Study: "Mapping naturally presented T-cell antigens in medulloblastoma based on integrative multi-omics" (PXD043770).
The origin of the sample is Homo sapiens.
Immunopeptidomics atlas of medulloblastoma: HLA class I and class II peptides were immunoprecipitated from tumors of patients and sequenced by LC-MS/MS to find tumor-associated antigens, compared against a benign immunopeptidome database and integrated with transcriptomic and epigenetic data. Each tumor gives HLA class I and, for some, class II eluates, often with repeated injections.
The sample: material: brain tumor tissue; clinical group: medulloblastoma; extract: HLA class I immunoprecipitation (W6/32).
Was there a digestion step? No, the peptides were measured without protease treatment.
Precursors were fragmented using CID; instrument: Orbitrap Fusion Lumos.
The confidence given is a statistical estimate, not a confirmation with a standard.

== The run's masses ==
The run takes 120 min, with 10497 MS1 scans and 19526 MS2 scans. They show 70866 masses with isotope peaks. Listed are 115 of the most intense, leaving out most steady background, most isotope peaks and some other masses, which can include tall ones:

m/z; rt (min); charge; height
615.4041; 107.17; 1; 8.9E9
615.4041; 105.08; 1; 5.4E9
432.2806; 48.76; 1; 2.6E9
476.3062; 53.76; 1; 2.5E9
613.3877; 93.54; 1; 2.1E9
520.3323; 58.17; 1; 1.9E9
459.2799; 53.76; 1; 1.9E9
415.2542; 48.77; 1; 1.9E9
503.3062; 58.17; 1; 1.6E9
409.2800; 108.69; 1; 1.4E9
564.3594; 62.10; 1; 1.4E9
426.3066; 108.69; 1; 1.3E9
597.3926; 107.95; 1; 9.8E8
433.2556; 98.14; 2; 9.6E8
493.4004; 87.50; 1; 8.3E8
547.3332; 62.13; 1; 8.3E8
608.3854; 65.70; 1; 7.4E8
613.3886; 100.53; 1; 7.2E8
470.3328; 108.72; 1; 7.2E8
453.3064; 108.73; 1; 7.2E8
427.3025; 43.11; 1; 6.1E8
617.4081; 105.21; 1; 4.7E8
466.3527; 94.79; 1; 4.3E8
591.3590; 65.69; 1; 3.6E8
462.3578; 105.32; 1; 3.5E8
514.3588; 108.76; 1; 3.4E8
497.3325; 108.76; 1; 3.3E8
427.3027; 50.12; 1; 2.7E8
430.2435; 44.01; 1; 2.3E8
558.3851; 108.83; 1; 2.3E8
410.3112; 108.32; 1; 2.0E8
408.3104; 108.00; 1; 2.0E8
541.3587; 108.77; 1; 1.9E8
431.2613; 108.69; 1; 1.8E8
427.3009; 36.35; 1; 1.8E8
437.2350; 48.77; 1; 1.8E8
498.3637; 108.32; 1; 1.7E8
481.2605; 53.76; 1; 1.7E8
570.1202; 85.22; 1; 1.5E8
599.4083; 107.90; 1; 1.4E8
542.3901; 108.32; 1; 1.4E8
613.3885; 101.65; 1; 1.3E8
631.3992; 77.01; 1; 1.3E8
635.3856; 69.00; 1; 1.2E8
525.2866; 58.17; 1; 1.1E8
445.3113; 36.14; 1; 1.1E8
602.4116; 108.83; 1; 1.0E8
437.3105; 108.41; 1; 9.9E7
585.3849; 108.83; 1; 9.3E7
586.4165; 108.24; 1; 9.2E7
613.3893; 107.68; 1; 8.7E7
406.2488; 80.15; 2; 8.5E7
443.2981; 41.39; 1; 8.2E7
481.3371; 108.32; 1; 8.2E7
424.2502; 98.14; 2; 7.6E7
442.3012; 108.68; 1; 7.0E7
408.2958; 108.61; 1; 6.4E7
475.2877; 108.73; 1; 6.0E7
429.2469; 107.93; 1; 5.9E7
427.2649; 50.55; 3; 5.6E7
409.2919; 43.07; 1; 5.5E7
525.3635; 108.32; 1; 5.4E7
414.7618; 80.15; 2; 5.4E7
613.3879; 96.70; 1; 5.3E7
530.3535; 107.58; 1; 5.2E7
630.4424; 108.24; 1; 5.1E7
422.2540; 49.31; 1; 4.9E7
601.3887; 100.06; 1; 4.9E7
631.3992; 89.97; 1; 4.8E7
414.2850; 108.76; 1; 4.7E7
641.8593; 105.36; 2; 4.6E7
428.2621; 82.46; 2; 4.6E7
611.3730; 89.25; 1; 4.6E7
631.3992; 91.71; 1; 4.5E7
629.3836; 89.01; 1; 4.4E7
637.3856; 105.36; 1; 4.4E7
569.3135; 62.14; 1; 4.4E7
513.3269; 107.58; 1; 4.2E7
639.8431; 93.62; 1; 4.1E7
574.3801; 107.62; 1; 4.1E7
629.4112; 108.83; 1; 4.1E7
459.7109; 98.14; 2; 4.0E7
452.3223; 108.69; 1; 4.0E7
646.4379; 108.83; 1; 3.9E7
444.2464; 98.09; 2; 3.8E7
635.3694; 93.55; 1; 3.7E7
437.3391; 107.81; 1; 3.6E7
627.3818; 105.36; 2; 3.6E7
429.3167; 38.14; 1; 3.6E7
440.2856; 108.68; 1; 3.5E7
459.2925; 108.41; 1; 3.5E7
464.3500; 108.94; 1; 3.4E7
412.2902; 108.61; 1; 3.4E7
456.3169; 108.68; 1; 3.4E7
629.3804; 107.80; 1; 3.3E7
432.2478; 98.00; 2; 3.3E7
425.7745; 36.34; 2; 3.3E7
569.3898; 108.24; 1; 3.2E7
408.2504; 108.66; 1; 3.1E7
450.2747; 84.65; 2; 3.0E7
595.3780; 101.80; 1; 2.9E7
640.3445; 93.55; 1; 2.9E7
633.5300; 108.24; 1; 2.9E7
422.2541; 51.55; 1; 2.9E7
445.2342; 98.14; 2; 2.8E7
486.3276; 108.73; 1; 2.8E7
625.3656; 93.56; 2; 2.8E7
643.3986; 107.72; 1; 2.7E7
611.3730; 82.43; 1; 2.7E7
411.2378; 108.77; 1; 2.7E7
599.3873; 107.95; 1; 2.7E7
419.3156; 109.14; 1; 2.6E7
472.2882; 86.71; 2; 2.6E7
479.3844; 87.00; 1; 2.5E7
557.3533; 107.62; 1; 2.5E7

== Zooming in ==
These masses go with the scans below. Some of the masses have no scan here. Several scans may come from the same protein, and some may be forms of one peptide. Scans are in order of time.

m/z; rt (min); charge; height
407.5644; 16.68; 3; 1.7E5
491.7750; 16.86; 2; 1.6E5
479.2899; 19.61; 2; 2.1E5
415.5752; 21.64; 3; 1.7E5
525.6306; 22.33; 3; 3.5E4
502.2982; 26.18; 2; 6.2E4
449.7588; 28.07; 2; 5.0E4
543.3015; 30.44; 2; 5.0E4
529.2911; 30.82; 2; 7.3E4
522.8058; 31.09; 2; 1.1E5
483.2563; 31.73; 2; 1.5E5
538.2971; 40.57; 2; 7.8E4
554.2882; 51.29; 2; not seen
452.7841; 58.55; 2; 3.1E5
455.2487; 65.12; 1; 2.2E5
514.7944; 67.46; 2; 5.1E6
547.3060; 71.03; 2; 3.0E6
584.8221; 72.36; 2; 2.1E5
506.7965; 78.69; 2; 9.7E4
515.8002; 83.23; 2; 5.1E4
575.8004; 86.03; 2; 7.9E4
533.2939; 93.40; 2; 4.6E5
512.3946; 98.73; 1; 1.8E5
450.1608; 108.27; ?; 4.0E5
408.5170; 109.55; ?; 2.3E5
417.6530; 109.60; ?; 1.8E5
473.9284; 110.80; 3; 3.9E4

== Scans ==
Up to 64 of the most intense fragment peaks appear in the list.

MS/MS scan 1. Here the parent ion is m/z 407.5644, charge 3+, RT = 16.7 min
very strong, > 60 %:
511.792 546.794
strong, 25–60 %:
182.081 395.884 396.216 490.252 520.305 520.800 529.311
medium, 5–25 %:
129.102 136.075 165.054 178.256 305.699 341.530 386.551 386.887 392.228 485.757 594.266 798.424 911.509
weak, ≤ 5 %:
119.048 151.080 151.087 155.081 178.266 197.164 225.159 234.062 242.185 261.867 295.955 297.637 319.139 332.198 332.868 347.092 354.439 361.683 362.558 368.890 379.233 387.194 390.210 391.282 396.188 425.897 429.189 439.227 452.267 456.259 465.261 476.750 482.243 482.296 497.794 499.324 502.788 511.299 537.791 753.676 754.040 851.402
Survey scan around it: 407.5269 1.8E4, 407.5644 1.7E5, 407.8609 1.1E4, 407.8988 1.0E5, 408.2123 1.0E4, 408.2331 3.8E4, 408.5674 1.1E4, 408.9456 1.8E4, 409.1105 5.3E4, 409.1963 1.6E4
Assignments:
* 182.081 = y1
* 319.139 = y2
* 594.266 = y4
* 297.637 = y4²⁺
* 361.683 = y5²⁺
* 851.402 = y6
* 490.252 = y7²⁺
* 546.794 = y8²⁺
* 242.185 = b2
* 499.324 = b4
* 520.305 = b8²⁺
* 429.189 = y3-H2O
* 537.791 = y8-H2O²⁺
* 225.159 = b2-NH3
* 482.296 = b4-NH3
* 305.699 = b5-NH3²⁺
* 379.233 = b6-NH3²⁺
* 511.299 = b8-H2O²⁺
* 511.792 = b8-NH3²⁺
* 136.075 = Imm-Y
Proposed peptide: KLKEKFQHY (0.99)
Source protein: DDB1- and CUL4-associated factor 13 (DCAF13, Q9NV06)

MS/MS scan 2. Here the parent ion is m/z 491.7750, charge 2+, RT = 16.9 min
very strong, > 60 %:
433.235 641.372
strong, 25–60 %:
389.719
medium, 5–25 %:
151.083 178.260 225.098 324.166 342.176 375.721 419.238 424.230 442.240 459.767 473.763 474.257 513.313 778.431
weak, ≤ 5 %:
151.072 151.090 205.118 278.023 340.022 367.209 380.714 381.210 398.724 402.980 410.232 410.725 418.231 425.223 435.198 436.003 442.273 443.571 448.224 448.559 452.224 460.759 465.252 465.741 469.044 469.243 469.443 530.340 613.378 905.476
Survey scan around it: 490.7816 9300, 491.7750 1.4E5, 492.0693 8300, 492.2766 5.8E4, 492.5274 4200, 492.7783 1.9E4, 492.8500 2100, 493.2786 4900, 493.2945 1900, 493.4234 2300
Assignments:
* 205.118 = y2
* 342.176 = y3
* 442.273 = b4
* 513.313 = b5
* 641.372 = b6
* 778.431 = b7
* 389.719 = b7²⁺
* 433.235 = b8²⁺
* 324.166 = y3-H2O
* 452.224 = y4-H2O
* 380.714 = b7-H2O²⁺
* 424.230 = b8-H2O²⁺
* 613.378 = a6
* 225.098 = int(HS)
Proposed peptide: RITAAQHSV (0.99)
Source protein: Phosphatidylinositol-binding clathrin assembly protein (PICALM, Q13492)

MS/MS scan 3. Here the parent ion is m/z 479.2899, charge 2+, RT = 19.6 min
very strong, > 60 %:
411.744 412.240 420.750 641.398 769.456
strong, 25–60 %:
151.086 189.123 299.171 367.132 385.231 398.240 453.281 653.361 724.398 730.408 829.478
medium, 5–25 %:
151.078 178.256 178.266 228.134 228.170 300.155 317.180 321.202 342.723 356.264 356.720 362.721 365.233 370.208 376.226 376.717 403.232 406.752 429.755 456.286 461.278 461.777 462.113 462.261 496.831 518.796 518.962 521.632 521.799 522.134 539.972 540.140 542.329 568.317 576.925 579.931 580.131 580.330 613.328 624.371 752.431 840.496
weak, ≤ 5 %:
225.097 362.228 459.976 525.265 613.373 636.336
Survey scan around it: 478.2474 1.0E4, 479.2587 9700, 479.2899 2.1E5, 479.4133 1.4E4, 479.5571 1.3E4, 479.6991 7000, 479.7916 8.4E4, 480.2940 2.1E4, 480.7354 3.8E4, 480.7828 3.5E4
Assignments:
* 189.123 = y2
* 317.180 = y3
* 730.408 = y7
* 829.478 = y8
* 228.170 = b2
* 356.264 = b3
* 542.329 = b5
* 641.398 = b6
* 321.202 = b6²⁺
* 769.456 = b7
* 385.231 = b7²⁺
* 840.496 = b8
* 420.750 = b8²⁺
* 299.171 = y3-H2O
* 300.155 = y3-NH3
* 398.240 = y4-H2O
* 453.281 = b4-H2O
* 624.371 = b6-NH3
* 752.431 = b7-NH3
* 376.226 = b7-H2O²⁺
* 376.717 = b7-NH3²⁺
* 411.744 = b8-H2O²⁺
* 412.240 = b8-NH3²⁺
* 228.134 = int(VQ)
* 370.208 = int(AVQA)
Proposed peptide: KVKDAVQAV (0.99)
Source protein: Protein odr-4 homolog (ODR4, Q5SWX8)

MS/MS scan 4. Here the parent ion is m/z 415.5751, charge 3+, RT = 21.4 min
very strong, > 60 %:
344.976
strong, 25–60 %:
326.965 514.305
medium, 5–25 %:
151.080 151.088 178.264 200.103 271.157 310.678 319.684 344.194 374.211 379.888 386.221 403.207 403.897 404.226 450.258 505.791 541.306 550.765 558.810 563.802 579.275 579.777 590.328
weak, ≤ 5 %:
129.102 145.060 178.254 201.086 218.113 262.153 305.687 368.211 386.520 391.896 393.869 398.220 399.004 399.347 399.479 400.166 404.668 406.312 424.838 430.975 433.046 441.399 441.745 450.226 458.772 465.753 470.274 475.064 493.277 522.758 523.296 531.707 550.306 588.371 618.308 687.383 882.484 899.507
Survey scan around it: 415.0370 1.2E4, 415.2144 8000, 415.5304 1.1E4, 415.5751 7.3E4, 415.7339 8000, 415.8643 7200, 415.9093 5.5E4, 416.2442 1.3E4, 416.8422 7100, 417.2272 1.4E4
Assignments:
* 218.113 = y2
* 493.277 = y4
* 590.328 = y5
* 687.383 = y6
* 344.194 = y6²⁺
* 558.810 = y10²⁺
* 899.507 = b8
* 450.258 = b8²⁺
* 514.305 = b9²⁺
* 200.103 = y2-H2O
* 201.086 = y2-NH3
* 541.306 = b5-NH3
* 271.157 = b5-NH3²⁺
* 319.684 = b6-NH3²⁺
* 368.211 = b7-NH3²⁺
* 882.484 = b8-NH3
* 441.745 = b8-NH3²⁺
* 505.791 = b9-NH3²⁺
* 404.226 = int(FKQ)
* 470.274 = int(PPFK)
Proposed peptide: KSRVSPPFKQA (0.99)
Source protein: Phosphatidylinositol 3,4,5-trisphosphate-dependent Rac exchanger 1 protein (PREX1, Q8TCU6)

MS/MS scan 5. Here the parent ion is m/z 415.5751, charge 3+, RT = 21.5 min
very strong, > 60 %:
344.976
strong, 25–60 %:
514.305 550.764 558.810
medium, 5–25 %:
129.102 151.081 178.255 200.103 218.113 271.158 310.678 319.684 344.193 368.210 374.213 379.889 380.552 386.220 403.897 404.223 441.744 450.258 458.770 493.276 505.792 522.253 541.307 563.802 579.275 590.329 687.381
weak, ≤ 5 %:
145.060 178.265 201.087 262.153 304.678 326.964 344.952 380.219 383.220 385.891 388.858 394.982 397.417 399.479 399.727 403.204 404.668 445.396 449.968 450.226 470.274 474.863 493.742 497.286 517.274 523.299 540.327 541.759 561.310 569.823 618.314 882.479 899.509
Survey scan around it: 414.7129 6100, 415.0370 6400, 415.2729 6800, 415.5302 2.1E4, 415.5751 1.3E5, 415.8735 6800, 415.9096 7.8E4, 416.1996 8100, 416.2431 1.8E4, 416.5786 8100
Same precursor as scan 4 and at about the same time. Shared peaks include scan 4's b8²⁺, b9²⁺, y2, y4, y5, y6, y6²⁺ and y10²⁺.
Assignments:
* 218.113 = y2
* 493.276 = y4
* 590.329 = y5
* 687.381 = y6
* 344.193 = y6²⁺
* 558.810 = y10²⁺
* 899.509 = b8
* 450.258 = b8²⁺
* 514.305 = b9²⁺
* 200.103 = y2-H2O
* 201.087 = y2-NH3
* 540.327 = b5-H2O
* 541.307 = b5-NH3
* 271.158 = b5-NH3²⁺
* 319.684 = b6-NH3²⁺
* 368.210 = b7-NH3²⁺
* 882.479 = b8-NH3
* 441.744 = b8-NH3²⁺
* 505.792 = b9-NH3²⁺
* 569.823 = b10-NH3²⁺
* 470.274 = int(PPFK)
Proposed peptide: KSRVSPPFKQA (0.99)
Source protein: Phosphatidylinositol 3,4,5-trisphosphate-dependent Rac exchanger 1 protein (PREX1, Q8TCU6)

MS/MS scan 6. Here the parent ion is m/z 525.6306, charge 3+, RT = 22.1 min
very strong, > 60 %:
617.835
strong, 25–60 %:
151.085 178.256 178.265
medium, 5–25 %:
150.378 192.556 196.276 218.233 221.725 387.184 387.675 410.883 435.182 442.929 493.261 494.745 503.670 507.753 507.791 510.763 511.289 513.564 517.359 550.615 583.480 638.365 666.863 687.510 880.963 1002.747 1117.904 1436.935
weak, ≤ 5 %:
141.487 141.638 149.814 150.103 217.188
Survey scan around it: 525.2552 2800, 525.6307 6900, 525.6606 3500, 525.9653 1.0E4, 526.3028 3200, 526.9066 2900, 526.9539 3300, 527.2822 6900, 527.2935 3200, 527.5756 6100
Assignments: -
Proposed peptide: no confident match

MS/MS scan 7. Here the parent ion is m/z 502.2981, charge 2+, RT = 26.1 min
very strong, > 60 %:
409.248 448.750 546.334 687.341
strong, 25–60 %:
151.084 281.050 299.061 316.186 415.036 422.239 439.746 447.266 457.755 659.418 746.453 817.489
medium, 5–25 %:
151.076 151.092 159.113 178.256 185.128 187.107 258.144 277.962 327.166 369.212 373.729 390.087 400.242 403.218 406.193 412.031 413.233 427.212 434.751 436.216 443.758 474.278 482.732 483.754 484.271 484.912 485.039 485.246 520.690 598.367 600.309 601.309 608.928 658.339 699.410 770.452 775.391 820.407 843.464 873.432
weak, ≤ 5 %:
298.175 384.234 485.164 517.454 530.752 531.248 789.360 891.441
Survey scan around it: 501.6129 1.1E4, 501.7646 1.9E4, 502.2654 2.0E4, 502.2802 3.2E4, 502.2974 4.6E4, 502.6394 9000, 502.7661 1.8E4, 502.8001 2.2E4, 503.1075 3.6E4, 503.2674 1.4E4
Assignments:
* 447.266 = y4
* 546.334 = y5
* 659.418 = y6
* 746.453 = y7
* 373.729 = y7²⁺
* 817.489 = y8
* 409.248 = y8²⁺
* 187.107 = b2
* 258.144 = b3
* 770.452 = b8
* 400.242 = y8-H2O²⁺
* 327.166 = b4-H2O
* 159.113 = a2
Proposed peptide: SVASLVGRSK (0.99)
Source protein: Microtubule-actin cross-linking factor 1, isoforms 1/2/3/4/5 (MACF1, Q9UPN3)

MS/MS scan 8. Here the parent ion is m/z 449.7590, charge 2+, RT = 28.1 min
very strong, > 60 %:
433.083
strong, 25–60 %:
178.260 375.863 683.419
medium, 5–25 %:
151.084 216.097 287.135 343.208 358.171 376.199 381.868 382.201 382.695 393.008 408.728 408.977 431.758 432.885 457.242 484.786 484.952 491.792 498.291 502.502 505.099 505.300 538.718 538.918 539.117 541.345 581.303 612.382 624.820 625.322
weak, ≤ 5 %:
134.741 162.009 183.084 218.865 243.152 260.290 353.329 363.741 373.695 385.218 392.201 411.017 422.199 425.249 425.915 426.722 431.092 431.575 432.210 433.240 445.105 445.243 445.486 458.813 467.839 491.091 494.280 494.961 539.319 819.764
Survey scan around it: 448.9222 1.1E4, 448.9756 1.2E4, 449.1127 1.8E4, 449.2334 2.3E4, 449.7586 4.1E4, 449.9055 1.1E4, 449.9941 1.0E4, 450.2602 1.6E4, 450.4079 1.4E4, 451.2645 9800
Assignments:
* 541.345 = y5
* 612.382 = y6
* 683.419 = y7
* 216.097 = b2
* 287.135 = b3
* 358.171 = b4
* 457.242 = b5
* 425.249 = y4-NH3
Proposed peptide: SQAAVPARV (0.99)
Source protein: Gamma-aminobutyric acid receptor subunit delta (GABRD, O14764)

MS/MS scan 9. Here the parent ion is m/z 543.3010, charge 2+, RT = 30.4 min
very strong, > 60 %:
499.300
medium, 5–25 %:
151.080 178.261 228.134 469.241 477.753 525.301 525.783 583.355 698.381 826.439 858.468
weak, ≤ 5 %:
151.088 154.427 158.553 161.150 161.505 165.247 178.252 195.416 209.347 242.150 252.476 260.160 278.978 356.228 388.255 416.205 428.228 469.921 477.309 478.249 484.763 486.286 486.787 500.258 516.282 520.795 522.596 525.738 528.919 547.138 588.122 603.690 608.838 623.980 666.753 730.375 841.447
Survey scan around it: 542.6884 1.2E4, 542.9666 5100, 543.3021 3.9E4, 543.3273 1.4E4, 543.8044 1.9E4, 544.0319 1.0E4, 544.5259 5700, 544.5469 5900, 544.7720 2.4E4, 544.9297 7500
Assignments:
* 260.160 = y2
* 730.375 = y6
* 858.468 = y7
* 228.134 = b2
* 356.228 = b3
* 583.355 = b5
* 698.381 = b6
* 826.439 = b7
* 477.753 = b8²⁺
* 242.150 = y2-H2O
* 841.447 = y7-NH3
* 484.763 = y8-H2O²⁺
* 469.241 = b8-NH3²⁺
Proposed peptide: VQKNIDQQI (0.99)
Source protein: Pre-mRNA-splicing factor 38B (PRPF38B, Q5VTL8)

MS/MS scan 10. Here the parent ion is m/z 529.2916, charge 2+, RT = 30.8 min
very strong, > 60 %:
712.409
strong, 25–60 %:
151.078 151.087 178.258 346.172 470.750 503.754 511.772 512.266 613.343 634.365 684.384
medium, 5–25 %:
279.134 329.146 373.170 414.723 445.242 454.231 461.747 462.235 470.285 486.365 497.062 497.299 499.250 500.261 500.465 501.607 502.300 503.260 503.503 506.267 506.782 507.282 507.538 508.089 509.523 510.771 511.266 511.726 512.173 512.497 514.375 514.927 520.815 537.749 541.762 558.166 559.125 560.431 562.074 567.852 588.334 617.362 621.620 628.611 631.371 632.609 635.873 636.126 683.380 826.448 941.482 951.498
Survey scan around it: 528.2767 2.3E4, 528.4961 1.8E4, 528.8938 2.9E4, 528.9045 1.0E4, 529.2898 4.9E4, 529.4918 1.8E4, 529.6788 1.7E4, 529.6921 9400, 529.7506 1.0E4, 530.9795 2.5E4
Assignments:
* 346.172 = y3
* 445.242 = y4
* 500.261 = b4
* 613.343 = b5
* 712.409 = b6
* 826.448 = b7
* 470.750 = b8²⁺
* 329.146 = y3-NH3
* 461.747 = b8-H2O²⁺
* 462.235 = b8-NH3²⁺
Proposed peptide: RQNTLVNNV (0.99)
Source protein: Ras-related protein Rab-30 (RAB30, Q15771)

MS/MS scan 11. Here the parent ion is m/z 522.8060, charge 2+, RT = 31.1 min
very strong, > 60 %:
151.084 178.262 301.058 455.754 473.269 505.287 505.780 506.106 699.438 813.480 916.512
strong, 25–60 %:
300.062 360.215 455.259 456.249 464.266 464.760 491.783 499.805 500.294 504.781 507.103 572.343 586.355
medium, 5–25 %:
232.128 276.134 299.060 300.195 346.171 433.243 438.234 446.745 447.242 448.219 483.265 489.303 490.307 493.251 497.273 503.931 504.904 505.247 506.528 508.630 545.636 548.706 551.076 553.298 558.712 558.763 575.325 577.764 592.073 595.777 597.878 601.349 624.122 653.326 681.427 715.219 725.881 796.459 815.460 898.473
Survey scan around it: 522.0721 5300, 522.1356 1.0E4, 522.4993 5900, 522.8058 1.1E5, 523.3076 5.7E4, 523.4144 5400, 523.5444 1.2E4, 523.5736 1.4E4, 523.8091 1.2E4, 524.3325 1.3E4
Assignments:
* 232.128 = y2
* 346.171 = y3
* 572.343 = y5
* 815.460 = y7
* 916.512 = y8
* 473.269 = b4
* 586.355 = b5
* 699.438 = b6
* 813.480 = b7
* 464.266 = b8²⁺
* 455.259 = b4-H2O
* 456.249 = b4-NH3
* 681.427 = b6-H2O
* 796.459 = b7-NH3
* 455.754 = b8-NH3²⁺
Proposed peptide: KTKDLLNNV (0.99)
Source protein: Clusterin-associated protein 1 (CLUAP1, Q96AJ1)

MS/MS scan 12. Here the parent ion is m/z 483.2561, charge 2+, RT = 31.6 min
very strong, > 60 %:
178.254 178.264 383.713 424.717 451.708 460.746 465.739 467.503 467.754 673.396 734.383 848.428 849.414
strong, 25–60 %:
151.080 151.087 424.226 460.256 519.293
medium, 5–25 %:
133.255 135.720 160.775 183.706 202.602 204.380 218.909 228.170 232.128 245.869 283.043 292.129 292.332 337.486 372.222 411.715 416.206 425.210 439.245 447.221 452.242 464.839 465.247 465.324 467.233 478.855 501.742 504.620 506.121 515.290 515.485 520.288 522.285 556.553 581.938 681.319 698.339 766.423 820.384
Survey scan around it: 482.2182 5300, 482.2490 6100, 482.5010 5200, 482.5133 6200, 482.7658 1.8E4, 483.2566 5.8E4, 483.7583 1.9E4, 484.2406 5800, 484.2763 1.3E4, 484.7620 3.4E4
Assignments:
* 232.128 = y2
* 447.221 = y4
* 681.319 = y6
* 228.170 = b2
* 372.222 = b4
* 519.293 = b5
* 734.383 = b7
* 848.428 = b8
* 424.717 = b8²⁺
* 820.384 = y8-NH3
* 416.206 = b8-NH3²⁺
* 292.129 = int(GSF)
Proposed peptide: KVGSFSQNV (0.98)
Source protein: Caspase-2 (CASP2, P42575)

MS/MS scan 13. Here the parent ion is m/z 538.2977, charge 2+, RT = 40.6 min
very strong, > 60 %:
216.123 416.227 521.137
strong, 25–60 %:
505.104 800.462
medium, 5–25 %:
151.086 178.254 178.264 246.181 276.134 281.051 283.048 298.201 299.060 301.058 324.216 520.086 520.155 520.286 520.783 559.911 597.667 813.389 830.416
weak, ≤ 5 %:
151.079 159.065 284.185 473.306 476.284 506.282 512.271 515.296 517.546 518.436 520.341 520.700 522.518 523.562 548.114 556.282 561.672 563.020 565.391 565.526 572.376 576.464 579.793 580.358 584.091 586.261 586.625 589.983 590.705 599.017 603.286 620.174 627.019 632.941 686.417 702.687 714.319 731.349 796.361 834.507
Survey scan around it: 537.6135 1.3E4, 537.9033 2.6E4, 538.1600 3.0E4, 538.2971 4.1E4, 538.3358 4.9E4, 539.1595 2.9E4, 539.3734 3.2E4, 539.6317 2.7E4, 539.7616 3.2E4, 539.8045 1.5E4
Assignments:
* 246.181 = y2
* 473.306 = y4
* 572.376 = y5
* 686.417 = y6
* 800.462 = y7
* 276.134 = b2
* 603.286 = b5
* 731.349 = b6
* 830.416 = b7
* 586.261 = b5-NH3
* 714.319 = b6-NH3
* 813.389 = b7-NH3
Proposed peptide: FQNNVQVKV (0.99)
Source protein: Protein OS-9 (OS9, Q13438)

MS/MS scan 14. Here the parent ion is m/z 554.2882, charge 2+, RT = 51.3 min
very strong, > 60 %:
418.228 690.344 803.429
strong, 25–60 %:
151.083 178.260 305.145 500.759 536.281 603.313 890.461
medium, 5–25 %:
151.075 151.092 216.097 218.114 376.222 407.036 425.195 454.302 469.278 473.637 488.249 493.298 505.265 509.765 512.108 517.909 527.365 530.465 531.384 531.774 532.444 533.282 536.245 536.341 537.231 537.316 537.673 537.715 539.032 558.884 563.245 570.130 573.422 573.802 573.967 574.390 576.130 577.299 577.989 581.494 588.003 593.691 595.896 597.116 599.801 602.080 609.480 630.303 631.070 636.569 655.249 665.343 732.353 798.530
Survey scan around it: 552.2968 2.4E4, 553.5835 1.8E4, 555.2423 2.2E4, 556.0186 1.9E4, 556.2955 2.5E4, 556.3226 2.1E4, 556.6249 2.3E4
Assignments:
* 218.114 = y2
* 305.145 = y3
* 418.228 = y4
* 603.313 = y6
* 732.353 = y7
* 376.222 = b3
* 505.265 = b4
* 690.344 = b6
* 803.429 = b7
* 890.461 = b8
Proposed peptide: LVYEGQLSQA (0.99)
Source protein: Protein PRRC2B (PRRC2B, Q5JSZ5)

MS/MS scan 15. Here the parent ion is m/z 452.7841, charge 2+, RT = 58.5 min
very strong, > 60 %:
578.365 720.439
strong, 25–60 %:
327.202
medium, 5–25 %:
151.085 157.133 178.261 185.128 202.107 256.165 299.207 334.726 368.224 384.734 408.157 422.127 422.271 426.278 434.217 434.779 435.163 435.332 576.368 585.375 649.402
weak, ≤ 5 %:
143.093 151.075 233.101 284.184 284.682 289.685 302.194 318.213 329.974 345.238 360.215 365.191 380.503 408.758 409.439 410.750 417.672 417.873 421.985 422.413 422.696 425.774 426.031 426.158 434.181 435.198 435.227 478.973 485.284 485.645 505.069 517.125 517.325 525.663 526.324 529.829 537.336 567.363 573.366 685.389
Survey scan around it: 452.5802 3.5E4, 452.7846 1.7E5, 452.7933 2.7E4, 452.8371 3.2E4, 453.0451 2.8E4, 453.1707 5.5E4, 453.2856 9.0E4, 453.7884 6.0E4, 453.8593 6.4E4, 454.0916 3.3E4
Assignments:
* 368.224 = y3
* 578.365 = y5
* 289.685 = y5²⁺
* 649.402 = y6
* 720.439 = y7
* 185.128 = b2
* 256.165 = b3
* 327.202 = b4
* 537.336 = b6
* 157.133 = a2
* 299.207 = a4
Proposed peptide: AIAAPILHV (0.99)
Source protein: Glutathione hydrolase 5 proenzyme (GGT5, P36269)

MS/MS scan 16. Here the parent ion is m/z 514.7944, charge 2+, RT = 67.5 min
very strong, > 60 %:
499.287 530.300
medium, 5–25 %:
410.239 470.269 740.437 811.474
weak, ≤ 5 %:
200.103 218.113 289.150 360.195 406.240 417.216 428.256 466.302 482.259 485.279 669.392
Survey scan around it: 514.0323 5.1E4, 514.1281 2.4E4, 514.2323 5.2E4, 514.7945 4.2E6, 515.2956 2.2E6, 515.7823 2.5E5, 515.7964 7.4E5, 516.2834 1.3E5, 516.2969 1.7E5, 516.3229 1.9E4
Assignments:
* 218.113 = y2
* 289.150 = y3
* 499.287 = y5
* 669.392 = y7
* 360.195 = b3
* 417.216 = b4
* 530.300 = b5
* 740.437 = b7
* 811.474 = b8
* 200.103 = y2-H2O
* 482.259 = y5-NH3
* 466.302 = b5-CH4SO
* 410.239 = int(PLAQ)
Proposed peptide: VLM(+15.99)GLPLAQA (0.99)
Source protein: Ly-6/neurotoxin-like protein 1 (LYNX1, P0DP58)

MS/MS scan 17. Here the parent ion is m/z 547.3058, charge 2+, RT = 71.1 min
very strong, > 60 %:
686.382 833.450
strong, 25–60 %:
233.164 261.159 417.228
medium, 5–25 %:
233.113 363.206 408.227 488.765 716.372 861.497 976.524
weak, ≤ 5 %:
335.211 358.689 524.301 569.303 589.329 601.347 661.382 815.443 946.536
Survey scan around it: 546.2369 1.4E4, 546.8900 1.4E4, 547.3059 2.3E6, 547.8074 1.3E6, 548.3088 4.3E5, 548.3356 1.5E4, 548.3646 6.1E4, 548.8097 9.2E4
Assignments:
* 233.113 = y2
* 589.329 = y5
* 686.382 = y6
* 833.450 = y7
* 417.228 = y7²⁺
* 946.536 = y8
* 261.159 = b2
* 408.227 = b3
* 661.382 = b5
* 861.497 = b7
* 976.524 = b8
* 488.765 = b8²⁺
* 815.443 = y7-H2O
* 233.164 = a2
* 569.303 = int(PRSID)
Proposed peptide: FLFPRSIDV (0.99)
Source protein: Transmembrane protein 106B (TMEM106B, Q9NUM4)

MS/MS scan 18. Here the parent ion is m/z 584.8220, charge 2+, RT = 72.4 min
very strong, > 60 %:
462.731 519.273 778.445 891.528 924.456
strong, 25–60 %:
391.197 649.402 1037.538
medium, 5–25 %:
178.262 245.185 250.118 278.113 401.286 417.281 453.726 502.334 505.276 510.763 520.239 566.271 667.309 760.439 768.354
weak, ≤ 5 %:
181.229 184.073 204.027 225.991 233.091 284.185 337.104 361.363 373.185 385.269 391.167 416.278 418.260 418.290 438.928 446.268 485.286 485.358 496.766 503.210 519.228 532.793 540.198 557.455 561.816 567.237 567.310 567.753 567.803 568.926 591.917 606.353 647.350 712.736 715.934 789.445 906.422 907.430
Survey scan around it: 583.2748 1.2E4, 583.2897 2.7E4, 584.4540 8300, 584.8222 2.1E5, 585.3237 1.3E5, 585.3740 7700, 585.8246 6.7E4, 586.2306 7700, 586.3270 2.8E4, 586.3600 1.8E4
Assignments:
* 245.185 = y2
* 401.286 = y3
* 502.334 = y4
* 649.402 = y5
* 778.445 = y6
* 891.528 = y7
* 446.268 = y7²⁺
* 278.113 = b2
* 391.197 = b3
* 520.239 = b4
* 667.309 = b5
* 768.354 = b6
* 924.456 = b7
* 462.731 = b7²⁺
* 1037.538 = b8
* 519.273 = b8²⁺
* 760.439 = y6-H2O
* 373.185 = b3-H2O
* 503.210 = b4-NH3
* 907.430 = b7-NH3
* 453.726 = b7-H2O²⁺
* 510.763 = b8-NH3²⁺
* 250.118 = a2
Proposed peptide: NYIEFTRIL (0.99)
Source protein: Myosin regulatory light chain 12A (MYL12A, P19105) (or a close relative)

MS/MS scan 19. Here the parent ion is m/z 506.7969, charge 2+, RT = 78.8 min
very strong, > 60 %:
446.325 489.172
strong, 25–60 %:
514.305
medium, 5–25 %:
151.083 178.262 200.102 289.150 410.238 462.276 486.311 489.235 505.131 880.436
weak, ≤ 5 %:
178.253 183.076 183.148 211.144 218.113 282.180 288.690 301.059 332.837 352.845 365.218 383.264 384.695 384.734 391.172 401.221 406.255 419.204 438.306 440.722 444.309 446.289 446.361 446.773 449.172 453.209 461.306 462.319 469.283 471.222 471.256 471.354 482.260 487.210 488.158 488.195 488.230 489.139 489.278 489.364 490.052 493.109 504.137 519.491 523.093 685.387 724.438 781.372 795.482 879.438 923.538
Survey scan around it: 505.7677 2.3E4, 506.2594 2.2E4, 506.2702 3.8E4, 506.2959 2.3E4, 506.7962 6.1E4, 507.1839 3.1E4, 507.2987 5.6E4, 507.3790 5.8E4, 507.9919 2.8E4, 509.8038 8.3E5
Relative to scan 16, this peptide measures about 16.00 Da lighter. The peaks in common include scan 16's y2 and y3. Moved by the same mass: scan 16's b4 to 401.221, b5 to 514.305, b7 to 724.438, b8 to 795.482.
Assignments:
* 218.113 = y2
* 289.150 = y3
* 401.221 = b4
* 514.305 = b5
* 724.438 = b7
* 795.482 = b8
* 923.538 = b9
* 200.102 = y2-H2O
* 482.260 = y5-NH3
* 486.311 = a5
Proposed peptide: VLMGLPLAQA (0.99)
Source protein: Ly-6/neurotoxin-like protein 1 (LYNX1, P0DP58)

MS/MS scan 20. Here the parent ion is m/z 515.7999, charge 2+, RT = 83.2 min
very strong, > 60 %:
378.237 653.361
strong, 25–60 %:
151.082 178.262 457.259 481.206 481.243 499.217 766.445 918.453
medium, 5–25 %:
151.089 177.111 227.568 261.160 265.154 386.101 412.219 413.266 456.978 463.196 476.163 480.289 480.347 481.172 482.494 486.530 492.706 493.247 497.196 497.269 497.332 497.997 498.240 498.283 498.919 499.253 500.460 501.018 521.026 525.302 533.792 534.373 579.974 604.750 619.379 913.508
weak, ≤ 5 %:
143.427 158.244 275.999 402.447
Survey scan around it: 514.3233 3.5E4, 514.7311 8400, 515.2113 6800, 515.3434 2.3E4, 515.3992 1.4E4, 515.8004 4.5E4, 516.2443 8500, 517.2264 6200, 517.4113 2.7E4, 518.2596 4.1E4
Assignments:
* 265.154 = y2
* 378.237 = y3
* 619.379 = y5
* 412.219 = b4
* 525.302 = b5
* 653.361 = b6
* 766.445 = b7
* 913.508 = b8
Proposed peptide: SQPVLQIFV (0.99)
Source protein: Long-chain-fatty-acid--CoA ligase 5 (ACSL5, Q9ULC5)

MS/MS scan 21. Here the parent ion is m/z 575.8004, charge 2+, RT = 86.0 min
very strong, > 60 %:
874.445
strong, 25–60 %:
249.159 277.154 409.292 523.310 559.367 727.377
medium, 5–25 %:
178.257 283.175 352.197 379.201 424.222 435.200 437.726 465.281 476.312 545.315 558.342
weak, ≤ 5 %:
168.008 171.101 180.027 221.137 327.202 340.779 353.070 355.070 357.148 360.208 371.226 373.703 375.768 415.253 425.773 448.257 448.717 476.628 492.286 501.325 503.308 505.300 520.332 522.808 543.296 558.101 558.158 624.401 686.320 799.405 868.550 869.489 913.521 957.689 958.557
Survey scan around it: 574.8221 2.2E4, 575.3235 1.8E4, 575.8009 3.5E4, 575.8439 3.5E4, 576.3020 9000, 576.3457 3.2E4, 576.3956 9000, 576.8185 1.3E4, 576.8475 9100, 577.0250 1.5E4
Assignments:
* 352.197 = y3
* 465.281 = y4
* 727.377 = y6
* 874.445 = y7
* 437.726 = y7²⁺
* 277.154 = b2
* 424.222 = b3
* 686.320 = b5
* 799.405 = b6
* 249.159 = a2
Proposed peptide: YLFFDLPHV (0.99)
Source protein: WD repeat and FYVE domain-containing protein 3 (WDFY3, Q8IZQ1)

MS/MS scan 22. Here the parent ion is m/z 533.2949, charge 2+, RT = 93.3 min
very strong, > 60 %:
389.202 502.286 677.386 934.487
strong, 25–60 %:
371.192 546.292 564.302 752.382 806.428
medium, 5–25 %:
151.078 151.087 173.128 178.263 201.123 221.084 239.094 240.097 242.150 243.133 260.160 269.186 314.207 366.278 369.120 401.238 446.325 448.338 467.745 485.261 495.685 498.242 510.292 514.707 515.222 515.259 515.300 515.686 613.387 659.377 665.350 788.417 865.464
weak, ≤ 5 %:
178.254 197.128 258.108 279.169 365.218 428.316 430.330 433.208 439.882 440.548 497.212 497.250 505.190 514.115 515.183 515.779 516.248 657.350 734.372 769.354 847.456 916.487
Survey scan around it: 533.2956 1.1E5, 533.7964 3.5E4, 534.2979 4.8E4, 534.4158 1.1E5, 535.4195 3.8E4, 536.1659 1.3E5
Assignments:
* 260.160 = y2
* 389.202 = y3
* 502.286 = y4
* 665.350 = y5
* 752.382 = y6
* 865.464 = y7
* 201.123 = b2
* 314.207 = b3
* 401.238 = b4
* 564.302 = b5
* 677.386 = b6
* 806.428 = b7
* 934.487 = b8
* 242.150 = y2-H2O
* 243.133 = y2-NH3
* 371.192 = y3-H2O
* 485.261 = y4-NH3
* 734.372 = y6-H2O
* 847.456 = y7-H2O
* 546.292 = b5-H2O
* 659.377 = b6-H2O
* 788.417 = b7-H2O
* 173.128 = a2
* 240.097 = int(EQ-H2O)
* 258.108 = int(EQ)
Proposed peptide: SLISYLEQI (0.99)
Source protein: Carboxypeptidase E (CPE, P16870)

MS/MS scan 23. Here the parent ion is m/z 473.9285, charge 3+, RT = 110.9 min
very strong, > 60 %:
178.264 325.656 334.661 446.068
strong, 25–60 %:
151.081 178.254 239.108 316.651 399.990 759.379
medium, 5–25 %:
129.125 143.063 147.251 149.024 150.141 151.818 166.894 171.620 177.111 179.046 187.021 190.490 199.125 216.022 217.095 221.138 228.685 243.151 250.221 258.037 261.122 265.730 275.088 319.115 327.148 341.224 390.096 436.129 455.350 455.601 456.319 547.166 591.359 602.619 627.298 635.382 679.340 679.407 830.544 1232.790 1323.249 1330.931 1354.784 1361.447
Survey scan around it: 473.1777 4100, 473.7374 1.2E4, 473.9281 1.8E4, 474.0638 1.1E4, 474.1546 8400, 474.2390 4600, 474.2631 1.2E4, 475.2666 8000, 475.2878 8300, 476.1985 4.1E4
Assignments: -
Proposed peptide: unassigned

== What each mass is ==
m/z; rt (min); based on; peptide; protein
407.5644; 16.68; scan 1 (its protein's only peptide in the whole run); KLKEKFQHY; DCAF13 (rests on one peptide)
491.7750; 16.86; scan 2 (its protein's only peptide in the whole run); RITAAQHSV; PICALM (rests on one peptide)
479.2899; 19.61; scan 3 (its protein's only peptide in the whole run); KVKDAVQAV; ODR4 (rests on one peptide)
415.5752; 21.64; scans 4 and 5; KSRVSPPFKQA; PREX1
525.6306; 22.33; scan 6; unknown; -
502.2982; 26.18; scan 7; SVASLVGRSK; MACF1
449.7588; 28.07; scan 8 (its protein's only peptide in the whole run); SQAAVPARV; GABRD (rests on one peptide)
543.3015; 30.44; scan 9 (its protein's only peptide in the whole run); VQKNIDQQI; PRPF38B (rests on one peptide)
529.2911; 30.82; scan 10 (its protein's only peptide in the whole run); RQNTLVNNV; RAB30 (rests on one peptide)
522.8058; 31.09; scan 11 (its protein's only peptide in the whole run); KTKDLLNNV; CLUAP1 (rests on one peptide)
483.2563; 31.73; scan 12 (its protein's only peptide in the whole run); KVGSFSQNV; CASP2 (rests on one peptide)
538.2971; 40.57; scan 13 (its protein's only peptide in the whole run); FQNNVQVKV; OS9 (rests on one peptide)
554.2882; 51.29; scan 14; LVYEGQLSQA; PRRC2B
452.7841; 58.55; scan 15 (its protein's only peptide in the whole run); AIAAPILHV; GGT5 (rests on one peptide)
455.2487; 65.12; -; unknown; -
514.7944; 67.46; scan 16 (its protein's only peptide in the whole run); VLM(+15.99)GLPLAQA; LYNX1 (rests on one peptide)
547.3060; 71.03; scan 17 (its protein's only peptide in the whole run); FLFPRSIDV; TMEM106B (rests on one peptide)
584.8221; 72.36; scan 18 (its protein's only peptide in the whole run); NYIEFTRIL; MYL12A (or a close relative) (rests on one peptide)
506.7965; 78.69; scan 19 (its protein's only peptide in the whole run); VLMGLPLAQA; LYNX1 (rests on one peptide)
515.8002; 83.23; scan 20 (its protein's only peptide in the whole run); SQPVLQIFV; ACSL5 (rests on one peptide)
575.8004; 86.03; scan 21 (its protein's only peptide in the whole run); YLFFDLPHV; WDFY3 (rests on one peptide)
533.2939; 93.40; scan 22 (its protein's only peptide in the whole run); SLISYLEQI; CPE (rests on one peptide)
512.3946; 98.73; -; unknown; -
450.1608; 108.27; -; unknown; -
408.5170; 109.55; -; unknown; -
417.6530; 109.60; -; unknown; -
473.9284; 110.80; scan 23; unknown; -